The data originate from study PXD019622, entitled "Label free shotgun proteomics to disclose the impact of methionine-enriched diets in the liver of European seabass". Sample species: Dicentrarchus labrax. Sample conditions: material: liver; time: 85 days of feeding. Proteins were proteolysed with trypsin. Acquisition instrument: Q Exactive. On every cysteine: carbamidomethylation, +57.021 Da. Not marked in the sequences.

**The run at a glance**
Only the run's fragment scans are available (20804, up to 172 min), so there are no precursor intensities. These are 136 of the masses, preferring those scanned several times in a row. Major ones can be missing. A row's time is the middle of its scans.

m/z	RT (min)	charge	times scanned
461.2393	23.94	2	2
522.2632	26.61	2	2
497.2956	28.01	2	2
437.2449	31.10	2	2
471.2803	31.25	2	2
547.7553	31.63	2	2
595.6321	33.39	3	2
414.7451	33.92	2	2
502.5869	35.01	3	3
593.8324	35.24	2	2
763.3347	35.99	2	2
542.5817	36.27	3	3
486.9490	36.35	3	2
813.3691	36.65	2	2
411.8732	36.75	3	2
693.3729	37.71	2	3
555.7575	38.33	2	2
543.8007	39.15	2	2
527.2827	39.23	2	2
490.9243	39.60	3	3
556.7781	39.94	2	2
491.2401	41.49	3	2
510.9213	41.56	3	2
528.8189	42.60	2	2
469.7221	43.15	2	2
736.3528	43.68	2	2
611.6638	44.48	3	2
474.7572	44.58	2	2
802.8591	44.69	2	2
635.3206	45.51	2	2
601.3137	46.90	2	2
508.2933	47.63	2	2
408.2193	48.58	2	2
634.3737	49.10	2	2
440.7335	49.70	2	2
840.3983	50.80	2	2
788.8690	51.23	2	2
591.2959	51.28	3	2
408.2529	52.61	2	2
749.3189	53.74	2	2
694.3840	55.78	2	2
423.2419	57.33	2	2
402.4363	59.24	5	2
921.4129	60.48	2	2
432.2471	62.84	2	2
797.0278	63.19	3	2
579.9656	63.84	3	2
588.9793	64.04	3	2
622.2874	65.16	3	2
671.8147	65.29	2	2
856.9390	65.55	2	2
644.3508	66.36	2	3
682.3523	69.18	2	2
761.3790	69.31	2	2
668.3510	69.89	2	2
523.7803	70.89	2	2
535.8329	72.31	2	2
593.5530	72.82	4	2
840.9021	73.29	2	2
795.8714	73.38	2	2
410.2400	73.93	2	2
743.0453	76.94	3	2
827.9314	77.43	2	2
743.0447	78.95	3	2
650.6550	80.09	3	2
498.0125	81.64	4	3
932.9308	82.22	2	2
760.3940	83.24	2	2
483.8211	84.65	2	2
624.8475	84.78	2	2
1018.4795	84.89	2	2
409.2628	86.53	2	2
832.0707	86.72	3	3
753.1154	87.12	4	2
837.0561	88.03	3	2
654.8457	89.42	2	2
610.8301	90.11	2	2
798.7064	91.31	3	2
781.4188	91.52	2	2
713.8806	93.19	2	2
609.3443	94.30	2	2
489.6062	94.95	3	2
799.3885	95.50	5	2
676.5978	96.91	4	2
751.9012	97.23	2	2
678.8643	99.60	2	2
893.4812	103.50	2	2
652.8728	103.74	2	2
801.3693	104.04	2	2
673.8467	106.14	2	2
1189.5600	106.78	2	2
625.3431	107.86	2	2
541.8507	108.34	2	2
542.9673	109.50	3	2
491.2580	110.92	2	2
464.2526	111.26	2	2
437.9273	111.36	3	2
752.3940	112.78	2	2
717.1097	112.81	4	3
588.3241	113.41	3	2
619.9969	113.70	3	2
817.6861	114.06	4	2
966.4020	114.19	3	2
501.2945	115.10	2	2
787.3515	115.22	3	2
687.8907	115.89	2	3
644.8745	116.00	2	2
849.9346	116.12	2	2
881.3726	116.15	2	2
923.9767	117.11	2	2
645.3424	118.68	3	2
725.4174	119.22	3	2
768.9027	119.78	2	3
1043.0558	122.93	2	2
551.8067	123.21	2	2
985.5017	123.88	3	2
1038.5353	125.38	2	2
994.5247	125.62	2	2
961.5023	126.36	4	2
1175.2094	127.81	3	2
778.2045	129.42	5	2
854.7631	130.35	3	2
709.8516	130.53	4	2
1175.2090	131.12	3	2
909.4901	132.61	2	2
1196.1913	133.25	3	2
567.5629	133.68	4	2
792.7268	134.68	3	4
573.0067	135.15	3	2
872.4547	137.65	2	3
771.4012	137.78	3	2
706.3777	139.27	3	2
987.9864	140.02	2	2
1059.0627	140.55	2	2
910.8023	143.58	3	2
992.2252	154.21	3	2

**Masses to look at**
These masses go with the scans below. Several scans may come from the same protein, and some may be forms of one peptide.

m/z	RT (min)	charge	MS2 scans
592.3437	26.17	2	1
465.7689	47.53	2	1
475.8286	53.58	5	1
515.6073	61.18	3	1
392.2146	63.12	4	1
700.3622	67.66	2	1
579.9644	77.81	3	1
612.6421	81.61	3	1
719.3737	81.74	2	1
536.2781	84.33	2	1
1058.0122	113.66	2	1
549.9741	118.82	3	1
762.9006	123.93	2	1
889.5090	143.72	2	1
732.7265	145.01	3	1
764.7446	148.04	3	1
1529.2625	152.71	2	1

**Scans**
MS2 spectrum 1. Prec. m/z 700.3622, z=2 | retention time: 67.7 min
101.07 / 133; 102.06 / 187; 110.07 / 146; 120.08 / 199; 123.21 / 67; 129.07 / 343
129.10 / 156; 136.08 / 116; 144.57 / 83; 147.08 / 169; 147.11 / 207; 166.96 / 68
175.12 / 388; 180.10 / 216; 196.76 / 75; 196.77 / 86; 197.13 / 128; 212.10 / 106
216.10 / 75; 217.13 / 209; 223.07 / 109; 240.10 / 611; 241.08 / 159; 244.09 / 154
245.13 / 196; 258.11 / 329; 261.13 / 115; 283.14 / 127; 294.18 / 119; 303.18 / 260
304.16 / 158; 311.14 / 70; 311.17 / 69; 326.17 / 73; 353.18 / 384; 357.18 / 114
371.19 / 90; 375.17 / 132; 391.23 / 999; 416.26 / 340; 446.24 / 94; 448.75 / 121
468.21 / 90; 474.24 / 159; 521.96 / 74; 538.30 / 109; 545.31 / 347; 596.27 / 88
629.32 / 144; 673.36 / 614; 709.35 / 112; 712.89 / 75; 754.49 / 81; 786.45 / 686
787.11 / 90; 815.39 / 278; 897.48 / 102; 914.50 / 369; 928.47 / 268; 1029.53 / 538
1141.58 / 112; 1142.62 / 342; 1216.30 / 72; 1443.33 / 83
Fragment ions:
175.12,y1 +R
303.18,y2 +Q
416.26,y3 +L
545.31,y4 +E
673.36,y5 +Q
786.45,y6 +L
914.50,y7 +Q
1029.53,y8 +D
1142.62,y9 +L
258.11,b2 +EQ
371.19,b3 +L
897.48,y7-NH3
448.75,y7-H2O++
240.10,b2-H2O
241.08,b2-NH3
353.18,b3-H2O
468.21,b4-H2O
596.27,b5-H2O
709.35,b6-H2O
102.06,a1
216.10,int DQ-CO
244.09,int DQ
357.18,int QLD
101.07,Imm-Q
Putative peptide: EQLDQLQELQR (99%)

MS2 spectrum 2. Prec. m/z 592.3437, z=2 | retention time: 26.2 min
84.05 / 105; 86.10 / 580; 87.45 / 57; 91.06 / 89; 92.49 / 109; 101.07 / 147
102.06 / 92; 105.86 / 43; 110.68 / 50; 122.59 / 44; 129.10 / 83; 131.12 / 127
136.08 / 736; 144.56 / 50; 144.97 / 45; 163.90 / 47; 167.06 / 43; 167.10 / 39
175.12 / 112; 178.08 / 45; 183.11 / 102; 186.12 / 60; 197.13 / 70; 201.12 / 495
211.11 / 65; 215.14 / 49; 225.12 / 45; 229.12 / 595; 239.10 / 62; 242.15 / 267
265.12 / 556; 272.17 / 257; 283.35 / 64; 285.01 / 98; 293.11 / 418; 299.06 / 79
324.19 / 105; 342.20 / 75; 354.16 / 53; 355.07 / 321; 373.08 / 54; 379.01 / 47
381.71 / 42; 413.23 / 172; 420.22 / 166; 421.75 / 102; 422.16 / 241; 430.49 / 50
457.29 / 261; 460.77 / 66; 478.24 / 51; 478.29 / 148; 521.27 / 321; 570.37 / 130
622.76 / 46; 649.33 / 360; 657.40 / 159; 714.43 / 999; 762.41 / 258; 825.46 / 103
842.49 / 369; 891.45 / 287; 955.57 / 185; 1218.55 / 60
Fragment ions:
175.12,y1 +R
272.17,y2 +P
457.29,y4 +GK
570.37,y5 +L
657.40,y6 +S
714.43,y7 +G
842.49,y8 +Q
421.75,y8++
955.57,y9 +L
478.29,y9++
229.12,b2 +EV
342.20,b3 +L
825.46,y8-NH3
413.23,y8-NH3++
211.11,b2-H2O
324.19,b3-H2O
102.06,a1
201.12,a2
186.12,int GK
242.15,int LQ
84.05,Imm-E-H2O
86.10,Imm-L/I
101.07,Imm-Q
Putative peptide: EVLQGSLGKPR (99%)

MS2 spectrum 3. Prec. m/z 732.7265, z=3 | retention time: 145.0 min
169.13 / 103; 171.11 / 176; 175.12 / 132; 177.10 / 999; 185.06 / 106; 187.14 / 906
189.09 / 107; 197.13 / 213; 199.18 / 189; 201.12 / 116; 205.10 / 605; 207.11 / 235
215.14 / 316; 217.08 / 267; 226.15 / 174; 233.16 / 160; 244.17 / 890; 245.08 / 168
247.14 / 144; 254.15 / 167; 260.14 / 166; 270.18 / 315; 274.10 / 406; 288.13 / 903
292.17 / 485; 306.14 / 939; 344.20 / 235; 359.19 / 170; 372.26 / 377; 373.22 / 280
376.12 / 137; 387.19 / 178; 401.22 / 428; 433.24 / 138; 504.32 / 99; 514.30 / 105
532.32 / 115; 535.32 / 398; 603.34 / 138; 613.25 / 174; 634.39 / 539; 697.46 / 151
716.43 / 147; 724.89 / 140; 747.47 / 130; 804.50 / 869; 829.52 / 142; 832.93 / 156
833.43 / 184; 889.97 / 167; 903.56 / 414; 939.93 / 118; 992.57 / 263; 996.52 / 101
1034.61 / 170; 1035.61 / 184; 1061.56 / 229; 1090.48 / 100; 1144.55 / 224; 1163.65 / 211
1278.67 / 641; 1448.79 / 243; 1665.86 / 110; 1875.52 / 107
Fragment ions:
244.17,y2 +PK
372.26,y3 +K
535.32,y4 +Y
634.39,y5 +V
747.47,y6 +I
804.50,y7 +G
903.56,y8 +V
1034.61,y9 +M
1163.65,y10 +E
1278.67,y11 +D
1448.79,y13 +GI
724.89,y13++
832.93,y15++ +SE
205.10,b2 +GF
306.14,b3 +T
532.32,b5 +LL
226.15,y2-H2O
1061.56,y19-NH3++
288.13,b3-H2O
401.22,b4-H2O
514.30,b5-H2O
1144.55,b11-H2O
177.10,a2
504.32,a5
171.11,int GI
187.14,int TL-CO
189.09,int SE-CO
197.13,int TL-H2O
201.12,int LS
215.14,int TL
217.08,int SE
245.08,int DE
270.18,int VGI
274.10,int SEG
292.17,int YK
376.12,int DEM
387.19,int LSEG
433.24,int GIVY
833.43,y15++ M+1
1035.61,y9 M+1
Putative peptide: GFTLLSEGIDEMVGIVYKPK (99%)

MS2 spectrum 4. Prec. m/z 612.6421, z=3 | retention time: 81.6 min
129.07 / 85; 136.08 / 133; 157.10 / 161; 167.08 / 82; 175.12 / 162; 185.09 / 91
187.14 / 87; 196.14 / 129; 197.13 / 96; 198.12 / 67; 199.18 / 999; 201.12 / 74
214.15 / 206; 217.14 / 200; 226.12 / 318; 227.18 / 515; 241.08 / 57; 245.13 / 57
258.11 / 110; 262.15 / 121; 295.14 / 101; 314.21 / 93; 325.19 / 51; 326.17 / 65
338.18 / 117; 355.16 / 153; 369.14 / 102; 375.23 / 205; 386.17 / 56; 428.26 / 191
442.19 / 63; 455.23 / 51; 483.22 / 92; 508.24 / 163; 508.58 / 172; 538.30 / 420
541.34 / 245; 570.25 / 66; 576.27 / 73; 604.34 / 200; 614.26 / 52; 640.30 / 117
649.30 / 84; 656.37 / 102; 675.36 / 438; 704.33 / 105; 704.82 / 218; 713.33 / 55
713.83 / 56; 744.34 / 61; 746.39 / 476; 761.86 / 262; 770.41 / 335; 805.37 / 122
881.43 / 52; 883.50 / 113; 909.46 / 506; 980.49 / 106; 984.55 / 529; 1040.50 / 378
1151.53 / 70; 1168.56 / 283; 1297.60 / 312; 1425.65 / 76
Fragment ions:
175.12,y1 +R
262.15,y2 +S
375.23,y3 +L
538.30,y4 +Y
675.36,y5 +H
338.18,y5++
746.39,y6 +A
909.46,y7 +Y
455.23,y7++
1040.50,y8 +M
1168.56,y9 +Q
1297.60,y10 +E
649.30,y10++
1425.65,y11 +Q
713.33,y11++
761.86,y12++ +P
508.24,y12+++
805.37,y13++ +S
227.18,b2 +LL
314.21,b3 +S
1151.53,y9-NH3
576.27,y9-NH3++
640.30,y10-H2O++
704.33,y11-H2O++
704.82,y11-NH3++
199.18,a2
157.10,int SP-CO
167.08,int SP-H2O
185.09,int SP
198.12,int PQ-CO
201.12,int LS
226.12,int PQ
258.11,int QE
355.16,int PQE
386.17,int QEQ
442.19,int SPQE
483.22,int PQEQ
614.26,int PQEQM
136.08,Imm-Y
508.58,y12+++ M+1
713.83,y11++ M+1
Putative peptide: LLSPQEQMYAHYLSR (99%)

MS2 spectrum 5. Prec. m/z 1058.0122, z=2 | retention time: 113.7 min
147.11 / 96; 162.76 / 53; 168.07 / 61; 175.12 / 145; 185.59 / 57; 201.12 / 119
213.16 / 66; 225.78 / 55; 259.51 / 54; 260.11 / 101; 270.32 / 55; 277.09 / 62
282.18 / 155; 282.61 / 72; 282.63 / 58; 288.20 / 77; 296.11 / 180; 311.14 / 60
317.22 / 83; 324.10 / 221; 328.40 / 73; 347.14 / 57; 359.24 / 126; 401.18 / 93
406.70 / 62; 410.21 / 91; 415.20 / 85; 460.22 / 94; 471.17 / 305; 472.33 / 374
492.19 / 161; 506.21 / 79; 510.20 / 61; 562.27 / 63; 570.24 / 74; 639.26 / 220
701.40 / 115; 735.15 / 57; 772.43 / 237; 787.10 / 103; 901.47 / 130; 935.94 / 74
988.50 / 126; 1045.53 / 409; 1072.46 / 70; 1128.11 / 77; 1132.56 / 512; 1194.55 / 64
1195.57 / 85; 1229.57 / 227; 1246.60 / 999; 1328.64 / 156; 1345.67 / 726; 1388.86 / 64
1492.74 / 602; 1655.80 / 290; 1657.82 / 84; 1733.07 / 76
Fragment ions:
175.12,y1 +R
288.20,y2 +L
359.24,y3 +A
472.33,y4 +L
701.40,y6 +ND
772.43,y7 +A
901.47,y8 +E
988.50,y9 +S
1045.53,y10 +G
1132.56,y11 +S
1246.60,y12 +N
1345.67,y13 +V
1492.74,y14 +F
1655.80,y15 +Y
201.12,b2 +LS
460.22,b4 +VC
1229.57,y12-NH3
1328.64,y13-NH3
282.18,b3-H2O
260.11,int VC
296.11,int CY-CO
311.14,int YF
324.10,int CY
347.14,int SVC
410.21,int YFV
471.17,int CYF
510.20,int SVCY
570.24,int VCYF
Putative peptide: LSVCYFVNSGSEANDLALR (99%)

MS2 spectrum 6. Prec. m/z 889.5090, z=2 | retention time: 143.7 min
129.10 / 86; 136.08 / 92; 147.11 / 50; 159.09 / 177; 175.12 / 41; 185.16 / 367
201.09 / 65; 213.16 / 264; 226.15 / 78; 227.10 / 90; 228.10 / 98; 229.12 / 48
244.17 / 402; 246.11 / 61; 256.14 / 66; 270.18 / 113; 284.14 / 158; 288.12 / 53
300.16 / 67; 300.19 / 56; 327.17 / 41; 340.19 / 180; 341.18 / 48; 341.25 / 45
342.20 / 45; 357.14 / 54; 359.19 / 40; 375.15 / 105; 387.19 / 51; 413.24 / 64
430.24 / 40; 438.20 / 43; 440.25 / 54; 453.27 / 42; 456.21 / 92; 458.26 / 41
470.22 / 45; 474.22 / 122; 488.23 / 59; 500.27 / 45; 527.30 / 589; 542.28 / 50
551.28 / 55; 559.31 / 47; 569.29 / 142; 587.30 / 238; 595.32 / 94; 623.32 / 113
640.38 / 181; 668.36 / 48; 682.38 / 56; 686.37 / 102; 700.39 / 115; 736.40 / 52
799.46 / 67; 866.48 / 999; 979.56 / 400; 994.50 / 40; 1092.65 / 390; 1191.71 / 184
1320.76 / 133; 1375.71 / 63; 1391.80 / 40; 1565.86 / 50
Fragment ions:
147.11,y1 +K
244.17,y2 +P
430.24,y3 +W
527.30,y4 +P
640.38,y5 +L
866.48,y7 +PE
979.56,y8 +L
1092.65,y9 +L
1191.71,y10 +V
1320.76,y11 +E
1391.80,y12 +A
1565.86,y14 +SS
213.16,b2 +LV
300.19,b3 +S
458.26,b5 +SA
587.30,b6 +E
686.37,b7 +V
799.46,b8 +L
129.10,y1-H2O
226.15,y2-H2O
440.25,b5-H2O
569.29,b6-H2O
668.36,b7-H2O
185.16,a2
559.31,a6
201.09,int AE
227.10,int PE
228.10,int SSA-H2O
229.12,int EV
246.11,int SSA
256.14,int PW-CO
284.14,int PW
288.12,int SAE
300.16,int AEV
340.19,int LPE
342.20,int EVL
375.15,int SSAE
387.19,int SAEV
413.24,int AEVL
453.27,int LLPE
623.32,int PELPW
159.09,Imm-W
Putative peptide: LVSSAEVLLPELPWPK (99%)

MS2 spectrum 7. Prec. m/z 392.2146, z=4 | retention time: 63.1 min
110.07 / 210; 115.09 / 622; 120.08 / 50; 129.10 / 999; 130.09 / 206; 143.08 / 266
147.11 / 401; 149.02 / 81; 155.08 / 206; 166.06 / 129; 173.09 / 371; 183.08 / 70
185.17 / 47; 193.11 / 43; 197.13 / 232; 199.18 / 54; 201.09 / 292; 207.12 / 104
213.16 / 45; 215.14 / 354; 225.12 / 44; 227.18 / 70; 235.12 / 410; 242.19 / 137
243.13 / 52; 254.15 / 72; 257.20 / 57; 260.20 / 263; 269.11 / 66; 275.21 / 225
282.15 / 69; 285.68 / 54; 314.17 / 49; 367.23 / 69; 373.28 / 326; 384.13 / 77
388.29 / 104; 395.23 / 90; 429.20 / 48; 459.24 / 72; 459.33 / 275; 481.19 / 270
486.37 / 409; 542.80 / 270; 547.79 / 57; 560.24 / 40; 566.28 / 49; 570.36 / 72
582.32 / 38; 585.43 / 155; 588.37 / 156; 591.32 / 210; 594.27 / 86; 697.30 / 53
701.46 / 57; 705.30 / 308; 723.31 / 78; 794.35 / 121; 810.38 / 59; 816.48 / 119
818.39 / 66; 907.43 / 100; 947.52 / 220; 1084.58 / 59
Fragment ions:
147.11,y1 +K
275.21,y2 +K
388.29,y3 +L
459.33,y4 +A
588.37,y5 +E
701.46,y6 +I
816.48,y7 +D
947.52,y8 +M
1084.58,y9 +H
542.80,y9++
591.32,y10++ +P
143.08,b2 +AA
129.10,y1-H2O
130.09,y1-NH3
257.20,y2-H2O
570.36,y5-H2O
285.68,y5-H2O++
582.32,y10-H2O++
115.09,a2
314.17,int AEL
384.13,int HMD
429.20,int DIEA
481.19,int PHMD
594.27,int PHMDI
723.31,int PHMDIE
110.07,Imm-H
Putative peptide: AAELPHMDIEALKK (99%)

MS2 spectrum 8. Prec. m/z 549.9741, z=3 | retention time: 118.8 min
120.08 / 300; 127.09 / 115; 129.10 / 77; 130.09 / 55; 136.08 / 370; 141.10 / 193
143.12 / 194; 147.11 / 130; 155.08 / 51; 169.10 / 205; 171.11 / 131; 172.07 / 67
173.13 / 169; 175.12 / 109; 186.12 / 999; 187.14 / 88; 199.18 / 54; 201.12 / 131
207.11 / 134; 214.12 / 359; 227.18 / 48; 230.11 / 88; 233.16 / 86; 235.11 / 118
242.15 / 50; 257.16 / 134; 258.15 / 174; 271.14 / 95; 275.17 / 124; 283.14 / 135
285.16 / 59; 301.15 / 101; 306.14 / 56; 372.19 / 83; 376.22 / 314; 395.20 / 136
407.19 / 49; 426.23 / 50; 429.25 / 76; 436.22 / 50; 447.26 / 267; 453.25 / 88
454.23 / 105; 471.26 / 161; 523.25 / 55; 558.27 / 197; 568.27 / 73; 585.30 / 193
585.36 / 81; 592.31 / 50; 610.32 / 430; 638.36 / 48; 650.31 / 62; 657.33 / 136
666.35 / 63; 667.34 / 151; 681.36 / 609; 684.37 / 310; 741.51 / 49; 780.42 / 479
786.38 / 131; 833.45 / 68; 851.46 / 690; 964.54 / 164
Fragment ions:
147.11,y1 +K
275.17,y2 +Q
376.22,y3 +T
447.26,y4 +A
610.32,y5 +Y
681.36,y6 +A
780.42,y7 +V
851.46,y8 +A
426.23,y8++
964.54,y9 +L
214.12,b2 +NV
301.15,b3 +S
471.26,b5 +LG
585.30,b6 +N
684.37,b7 +V
129.10,y1-H2O
130.09,y1-NH3
257.16,y2-H2O
258.15,y2-NH3
429.25,y4-H2O
592.31,y5-H2O
833.45,y8-H2O
283.14,b3-H2O
453.25,b5-H2O
454.23,b5-NH3
568.27,b6-NH3
666.35,b7-H2O
667.34,b7-NH3
186.12,a2
143.12,int LG-CO
171.11,int LG
172.07,int GN
173.13,int SL-CO
201.12,int SL
207.11,int AY-CO
230.11,int TQ
235.11,int AY
242.15,int AVA
271.14,int GNV
285.16,int LGN
306.14,int AYA
372.19,int SLGN
407.19,int AYAT
136.08,Imm-Y
Putative peptide: NVSLGNVLAVAYATQK (99%)

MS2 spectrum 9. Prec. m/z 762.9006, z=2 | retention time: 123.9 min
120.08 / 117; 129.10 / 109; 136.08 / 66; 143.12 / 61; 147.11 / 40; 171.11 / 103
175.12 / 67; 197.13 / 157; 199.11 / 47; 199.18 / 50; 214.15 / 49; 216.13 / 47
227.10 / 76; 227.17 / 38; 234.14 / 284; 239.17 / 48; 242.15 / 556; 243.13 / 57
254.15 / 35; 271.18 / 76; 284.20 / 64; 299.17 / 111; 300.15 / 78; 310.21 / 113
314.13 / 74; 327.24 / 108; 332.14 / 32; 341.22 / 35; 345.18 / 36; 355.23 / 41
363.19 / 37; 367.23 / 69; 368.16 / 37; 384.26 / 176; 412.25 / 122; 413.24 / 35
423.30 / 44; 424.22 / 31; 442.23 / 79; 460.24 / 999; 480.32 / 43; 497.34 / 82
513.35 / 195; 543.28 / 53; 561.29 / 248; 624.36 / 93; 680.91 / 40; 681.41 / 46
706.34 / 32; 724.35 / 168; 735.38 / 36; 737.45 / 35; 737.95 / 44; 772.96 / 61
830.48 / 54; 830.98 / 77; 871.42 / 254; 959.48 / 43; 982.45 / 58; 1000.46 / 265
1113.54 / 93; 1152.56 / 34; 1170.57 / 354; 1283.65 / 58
Fragment ions:
147.11,y1 +K
234.14,y2 +S
363.19,y3 +E
460.24,y4 +P
561.29,y5 +T
724.35,y6 +Y
871.42,y7 +F
1000.46,y8 +E
1113.54,y9 +L
1170.57,y10 +G
1283.65,y11 +L
242.15,b3 +AGL
355.23,b4 +L
412.25,b5 +G
129.10,y1-H2O
216.13,y2-H2O
345.18,y3-H2O
442.23,y4-H2O
543.28,y5-H2O
706.34,y6-H2O
982.45,y8-H2O
1152.56,y10-H2O
214.15,a3
327.24,a4
384.26,a5
143.12,int GL-CO
171.11,int GL
199.11,int TP
199.18,int LL-CO
227.10,int PE
227.17,int LL
243.13,int LE
284.20,int GLL
300.15,int GLE
314.13,int PES
341.22,int GLLG
413.24,int LGLE
120.08,Imm-F
136.08,Imm-Y
Putative peptide: AGLLGLEFYTPESK (99%)

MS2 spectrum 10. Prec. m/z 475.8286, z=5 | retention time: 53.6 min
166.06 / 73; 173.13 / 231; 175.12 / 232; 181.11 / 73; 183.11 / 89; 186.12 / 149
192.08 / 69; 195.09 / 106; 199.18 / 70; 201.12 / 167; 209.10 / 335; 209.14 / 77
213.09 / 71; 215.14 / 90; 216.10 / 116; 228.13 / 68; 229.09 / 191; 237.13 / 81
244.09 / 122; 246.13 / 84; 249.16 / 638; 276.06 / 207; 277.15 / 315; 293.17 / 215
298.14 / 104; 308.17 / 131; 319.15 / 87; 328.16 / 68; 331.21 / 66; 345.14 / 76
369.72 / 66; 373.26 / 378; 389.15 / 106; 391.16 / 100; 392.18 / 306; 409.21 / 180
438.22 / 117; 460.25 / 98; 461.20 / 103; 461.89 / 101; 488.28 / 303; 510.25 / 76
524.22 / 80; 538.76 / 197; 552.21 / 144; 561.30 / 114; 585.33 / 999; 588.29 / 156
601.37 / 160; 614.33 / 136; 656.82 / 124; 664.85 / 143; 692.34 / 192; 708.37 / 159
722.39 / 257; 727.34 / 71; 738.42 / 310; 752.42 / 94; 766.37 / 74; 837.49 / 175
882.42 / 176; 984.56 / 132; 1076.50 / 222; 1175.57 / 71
Fragment ions:
175.12,y1 +R
373.26,y3 +VV
488.28,y4 +D
585.33,y5 +P
293.17,y5++
722.39,y6 +H
882.42,y7 +C
510.25,y8++ +H
1076.50,y9 +G
538.76,y9++
1175.57,y10 +V
588.29,y10++
656.82,y11++ +H
438.22,y11+++
692.34,y12++ +A
461.89,y12+++
277.15,b2 +YL
392.18,b3 +D
552.21,b4 +C
249.16,a2
524.22,a4
181.11,int AH-CO
195.09,int GH
209.10,int AH
209.14,int HV-CO
213.09,int PD
228.13,int IN
229.09,int NN
237.13,int HV
276.06,int DC
308.17,int VAH
328.16,int NNV
389.15,int LDC
Putative peptide: YLDCINNVAHVGHCHPDVVR (99%)

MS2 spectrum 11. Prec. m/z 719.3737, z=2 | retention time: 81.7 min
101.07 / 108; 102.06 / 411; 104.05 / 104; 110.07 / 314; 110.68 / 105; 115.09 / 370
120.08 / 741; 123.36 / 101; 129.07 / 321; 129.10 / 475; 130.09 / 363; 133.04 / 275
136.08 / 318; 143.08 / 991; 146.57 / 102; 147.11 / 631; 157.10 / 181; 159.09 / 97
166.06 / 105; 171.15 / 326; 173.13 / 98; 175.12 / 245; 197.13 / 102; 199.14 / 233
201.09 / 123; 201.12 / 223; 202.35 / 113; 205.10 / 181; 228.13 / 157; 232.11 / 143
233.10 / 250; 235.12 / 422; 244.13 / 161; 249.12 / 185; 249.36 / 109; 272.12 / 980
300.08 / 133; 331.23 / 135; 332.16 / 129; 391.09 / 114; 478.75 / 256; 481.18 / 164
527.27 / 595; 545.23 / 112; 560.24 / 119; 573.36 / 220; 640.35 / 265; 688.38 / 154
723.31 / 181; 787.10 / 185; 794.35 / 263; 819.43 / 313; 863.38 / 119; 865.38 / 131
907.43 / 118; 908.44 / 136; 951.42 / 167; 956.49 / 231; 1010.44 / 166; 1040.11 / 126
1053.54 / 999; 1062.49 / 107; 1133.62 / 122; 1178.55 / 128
Compared with scan 7, the neutral mass is about 128.10 Da lighter. Recurring here: that scan's b2 and y1. Moved by the same mass: scan 7's y4 to 331.23 (y3 here), y6 to 573.36 (y5 here), y7 to 688.38 (y6 here), y8 to 819.43 (y7 here), y9 to 956.49 (y8 here).
Fragment ions:
147.11,y1 +K
331.23,y3 +AL
573.36,y5 +IE
688.38,y6 +D
819.43,y7 +M
956.49,y8 +H
478.75,y8++
1053.54,y9 +P
527.27,y9++
143.08,b2 +AA
272.12,b3 +E
865.38,b8
1178.55,b11 +IEA
129.10,y1-H2O
130.09,y1-NH3
115.09,a2
244.13,a3
201.09,int AE
235.12,int PH
481.18,int PHMD
723.31,int PHMDIE
102.06,Imm-E
104.05,Imm-M
110.07,Imm-H
Putative peptide: AAELPHMDIEALK (99%)

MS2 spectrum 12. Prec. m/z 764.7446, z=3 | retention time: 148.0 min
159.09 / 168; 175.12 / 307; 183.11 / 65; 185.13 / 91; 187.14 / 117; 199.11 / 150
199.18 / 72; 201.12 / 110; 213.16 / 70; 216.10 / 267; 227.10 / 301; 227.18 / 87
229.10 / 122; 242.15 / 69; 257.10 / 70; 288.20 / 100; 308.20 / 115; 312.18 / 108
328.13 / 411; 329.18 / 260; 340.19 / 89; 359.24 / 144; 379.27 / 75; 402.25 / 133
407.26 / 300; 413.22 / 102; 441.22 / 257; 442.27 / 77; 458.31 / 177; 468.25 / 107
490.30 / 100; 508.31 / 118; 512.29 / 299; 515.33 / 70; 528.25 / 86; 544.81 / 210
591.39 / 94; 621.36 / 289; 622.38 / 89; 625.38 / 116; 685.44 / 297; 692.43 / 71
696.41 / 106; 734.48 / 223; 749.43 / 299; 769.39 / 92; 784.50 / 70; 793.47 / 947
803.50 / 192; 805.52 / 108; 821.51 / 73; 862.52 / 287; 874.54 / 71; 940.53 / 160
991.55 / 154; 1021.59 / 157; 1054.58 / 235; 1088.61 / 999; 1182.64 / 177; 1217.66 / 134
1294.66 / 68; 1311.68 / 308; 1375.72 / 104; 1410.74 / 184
Fragment ions: -
Putative peptide: unidentified

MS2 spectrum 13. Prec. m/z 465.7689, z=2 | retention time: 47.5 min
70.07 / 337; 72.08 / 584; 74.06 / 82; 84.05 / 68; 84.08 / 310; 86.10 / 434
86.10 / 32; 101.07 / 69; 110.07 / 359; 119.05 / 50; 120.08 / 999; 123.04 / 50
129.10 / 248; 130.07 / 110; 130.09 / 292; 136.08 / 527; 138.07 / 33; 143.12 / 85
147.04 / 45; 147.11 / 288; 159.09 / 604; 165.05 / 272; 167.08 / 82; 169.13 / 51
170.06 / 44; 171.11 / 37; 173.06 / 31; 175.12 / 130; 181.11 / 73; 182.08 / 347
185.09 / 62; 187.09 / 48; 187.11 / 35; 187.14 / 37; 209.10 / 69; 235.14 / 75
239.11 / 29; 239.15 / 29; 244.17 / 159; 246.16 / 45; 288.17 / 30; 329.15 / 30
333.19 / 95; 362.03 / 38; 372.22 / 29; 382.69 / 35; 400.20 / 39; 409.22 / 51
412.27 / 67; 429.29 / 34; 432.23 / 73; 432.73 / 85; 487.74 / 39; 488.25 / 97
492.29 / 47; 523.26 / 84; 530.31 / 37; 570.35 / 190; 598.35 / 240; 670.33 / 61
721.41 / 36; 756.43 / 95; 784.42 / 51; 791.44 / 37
Fragment ions:
147.11,y1 +K
333.19,y2 +W
412.27,b4
598.35,b5 +W
784.42,b6 +W
129.10,y1-H2O
130.09,y1-NH3
239.15,b2-NH3
570.35,a5
756.43,a6
72.08,Imm-V
84.08,Imm-K-NH3
159.09,Imm-W
Putative peptide: RVVGWWK (70%); or something unlisted (30%)

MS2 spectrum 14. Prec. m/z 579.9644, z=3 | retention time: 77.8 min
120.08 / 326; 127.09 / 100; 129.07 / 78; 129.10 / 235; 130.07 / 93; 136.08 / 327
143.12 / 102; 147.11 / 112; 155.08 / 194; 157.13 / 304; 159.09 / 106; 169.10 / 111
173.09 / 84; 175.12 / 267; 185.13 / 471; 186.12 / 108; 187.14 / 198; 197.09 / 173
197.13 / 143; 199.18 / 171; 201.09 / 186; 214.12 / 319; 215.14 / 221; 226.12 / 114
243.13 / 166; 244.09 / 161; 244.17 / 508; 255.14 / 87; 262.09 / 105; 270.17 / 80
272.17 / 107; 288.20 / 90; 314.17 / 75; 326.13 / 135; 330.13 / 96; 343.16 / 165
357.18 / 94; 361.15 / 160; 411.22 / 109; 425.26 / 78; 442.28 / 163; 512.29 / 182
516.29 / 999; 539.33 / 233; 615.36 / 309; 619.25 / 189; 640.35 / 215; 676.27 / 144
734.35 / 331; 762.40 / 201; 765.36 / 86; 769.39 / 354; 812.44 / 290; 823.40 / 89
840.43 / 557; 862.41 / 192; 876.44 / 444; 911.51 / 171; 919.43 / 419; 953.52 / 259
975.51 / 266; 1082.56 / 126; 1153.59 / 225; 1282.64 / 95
Fragment ions:
175.12,y1 +R
288.20,y2 +L
425.26,y3 +H
512.29,y4 +S
640.35,y5 +Q
769.39,y6 +E
840.43,y7 +A
953.52,y8 +L
1082.56,y9 +E
1153.59,y10 +A
1282.64,y11 +E
214.12,b2 +VN
343.16,b3 +E
823.40,y7-NH3
197.09,b2-NH3
326.13,b3-NH3
186.12,a2
314.17,int LEA
330.13,int EAE
357.18,int NEL
Putative peptide: VNELEAELAEQSHLR (99%)

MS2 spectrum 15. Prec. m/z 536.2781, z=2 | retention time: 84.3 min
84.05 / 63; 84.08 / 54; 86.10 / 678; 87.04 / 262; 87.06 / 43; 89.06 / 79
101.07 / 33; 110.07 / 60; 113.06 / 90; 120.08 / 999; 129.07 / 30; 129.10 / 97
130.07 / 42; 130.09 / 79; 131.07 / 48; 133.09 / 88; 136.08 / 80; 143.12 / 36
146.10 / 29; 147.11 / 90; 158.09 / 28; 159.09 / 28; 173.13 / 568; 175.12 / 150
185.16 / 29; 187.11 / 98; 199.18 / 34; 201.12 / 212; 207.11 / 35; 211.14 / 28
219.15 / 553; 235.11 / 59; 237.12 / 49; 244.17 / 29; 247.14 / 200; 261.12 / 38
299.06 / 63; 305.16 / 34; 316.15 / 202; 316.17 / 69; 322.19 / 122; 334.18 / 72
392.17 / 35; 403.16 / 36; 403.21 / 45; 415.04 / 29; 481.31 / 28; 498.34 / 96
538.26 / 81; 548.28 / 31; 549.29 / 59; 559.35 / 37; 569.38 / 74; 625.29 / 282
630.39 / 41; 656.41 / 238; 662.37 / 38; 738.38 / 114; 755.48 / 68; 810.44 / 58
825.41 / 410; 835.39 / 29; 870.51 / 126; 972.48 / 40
Fragment ions:
175.12,y1 +R
322.19,y2 +F
538.26,y4 +SE
625.29,y5 +S
738.38,y6 +L
825.41,y7 +S
972.48,y8 +F
247.14,b2 +VF
334.18,b3 +S
158.09,y1-NH3
305.16,y2-NH3
261.12,y4-NH3++
316.17,b3-H2O
219.15,a2
173.13,int SL-CO
201.12,int SL
207.11,int FS-CO
235.11,int FS
84.05,Imm-E-H2O
86.10,Imm-L/I
120.08,Imm-F
Putative peptide: VFSLSSEFR (99%)

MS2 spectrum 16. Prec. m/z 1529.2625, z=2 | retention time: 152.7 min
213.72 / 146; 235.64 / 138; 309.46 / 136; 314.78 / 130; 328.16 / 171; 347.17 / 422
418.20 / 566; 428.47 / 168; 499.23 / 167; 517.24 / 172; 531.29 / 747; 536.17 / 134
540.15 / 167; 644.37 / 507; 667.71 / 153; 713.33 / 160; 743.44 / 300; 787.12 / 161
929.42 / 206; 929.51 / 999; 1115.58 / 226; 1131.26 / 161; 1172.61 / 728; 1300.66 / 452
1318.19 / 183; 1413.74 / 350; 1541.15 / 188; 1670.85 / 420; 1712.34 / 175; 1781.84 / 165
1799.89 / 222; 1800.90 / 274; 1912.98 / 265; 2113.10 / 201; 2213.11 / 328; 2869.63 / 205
Fragment ions: -
Putative peptide: no reliable match

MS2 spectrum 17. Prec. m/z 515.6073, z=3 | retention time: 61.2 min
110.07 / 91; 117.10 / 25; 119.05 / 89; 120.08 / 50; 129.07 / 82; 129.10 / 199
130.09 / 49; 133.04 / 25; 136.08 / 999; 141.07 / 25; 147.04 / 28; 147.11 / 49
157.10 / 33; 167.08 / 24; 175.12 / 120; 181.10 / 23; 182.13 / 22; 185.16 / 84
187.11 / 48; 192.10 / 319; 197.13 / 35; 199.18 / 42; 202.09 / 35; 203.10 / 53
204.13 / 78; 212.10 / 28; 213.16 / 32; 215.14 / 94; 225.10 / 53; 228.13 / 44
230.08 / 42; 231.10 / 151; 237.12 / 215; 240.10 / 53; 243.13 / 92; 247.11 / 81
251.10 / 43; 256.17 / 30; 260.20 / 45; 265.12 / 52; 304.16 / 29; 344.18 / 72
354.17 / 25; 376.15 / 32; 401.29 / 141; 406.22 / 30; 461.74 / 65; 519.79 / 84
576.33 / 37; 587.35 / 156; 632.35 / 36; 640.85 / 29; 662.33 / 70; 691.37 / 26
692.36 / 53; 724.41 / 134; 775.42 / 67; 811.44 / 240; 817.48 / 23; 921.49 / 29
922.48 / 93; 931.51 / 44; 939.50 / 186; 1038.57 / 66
Fragment ions:
175.12,y1 +R
401.29,y3 +LL
587.35,y5 +AD
724.41,y6 +H
811.44,y7 +S
406.22,y7++
939.50,y8 +Q
1038.57,y9 +V
519.79,y9++
576.33,y10++ +L
640.85,y11++ +E
691.37,y12++ +T
265.12,b2 +YT
921.49,y8-H2O
922.48,y8-NH3
461.74,y8-NH3++
247.11,b2-H2O
376.15,b3-H2O
237.12,a2
185.16,int LV-CO
203.10,int TE-CO
213.16,int LV
215.14,int EL-CO
225.10,int SH
228.13,int VQ
231.10,int TE
243.13,int EL
344.18,int TEL
110.07,Imm-H
136.08,Imm-Y
Putative peptide: YTELVQSHADLLR (99%)

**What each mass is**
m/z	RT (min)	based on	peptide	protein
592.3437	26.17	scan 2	EVLQGSLGKPR	rpl10a
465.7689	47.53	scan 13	RVVGWWK (uncertain)	RETREG1-3/ARL6IP-like N-terminal reticulon-homology domain-containing protein (A0A8P4K5Q2), if the peptide is right
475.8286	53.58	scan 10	YLDCINNVAHVGHCHPDVVR	Ethanolamine-phosphate phospho-lyase (A0A8C4I5X6)
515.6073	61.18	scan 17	YTELVQSHADLLR	hip1
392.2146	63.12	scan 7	AAELPHMDIEALKK	rpl10a
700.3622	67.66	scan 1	EQLDQLQELQR	hip1
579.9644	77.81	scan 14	VNELEAELAEQSHLR	hip1
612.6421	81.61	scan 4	LLSPQEQMYAHYLSR	dpp3
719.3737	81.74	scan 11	AAELPHMDIEALK	rpl10a
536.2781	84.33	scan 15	VFSLSSEFR	snrnp200
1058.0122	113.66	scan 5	LSVCYFVNSGSEANDLALR	Ethanolamine-phosphate phospho-lyase (A0A8C4I5X6)
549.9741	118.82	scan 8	NVSLGNVLAVAYATQK	dpp3
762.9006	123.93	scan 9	AGLLGLEFYTPESK	dpp3
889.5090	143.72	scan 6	LVSSAEVLLPELPWPK	dpp3
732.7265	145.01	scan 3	GFTLLSEGIDEMVGIVYKPK	snrnp200
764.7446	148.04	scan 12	unlabelled	-
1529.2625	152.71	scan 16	unlabelled	-

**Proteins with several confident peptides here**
- Scans 1, 14 and 17: 3 peptides of Huntingtin-interacting protein 1-related protein (hip1, A0A8C4DZM6). These scans cover residues 409-423, 475-487 and 530-540 of its 1124 residues.
- Scans 2, 7 and 11: 3 peptides of Ribosomal protein (rpl10a, A0A8C4GSZ2). These scans cover residues 15-25 and 78-91 of its 216 residues.
- Scans 3 and 15: 2 peptides of U5 small nuclear ribonucleoprotein 200 kDa helicase (snrnp200, A0A8C4EB94). These scans cover residues 86-105 and 1015-1023 of its 2137 residues.
- Scans 4, 6, 8 and 9: 4 peptides of Dipeptidyl peptidase 3 (dpp3, A0A8C4DG59). These scans cover residues 84-98, 404-419, 464-479 and 607-620 of its 785 residues.
- Scans 5 and 10: 2 peptides of Ethanolamine-phosphate phospho-lyase (A0A8C4I5X6). These scans cover residues 53-72 and 107-125 of its 485 residues.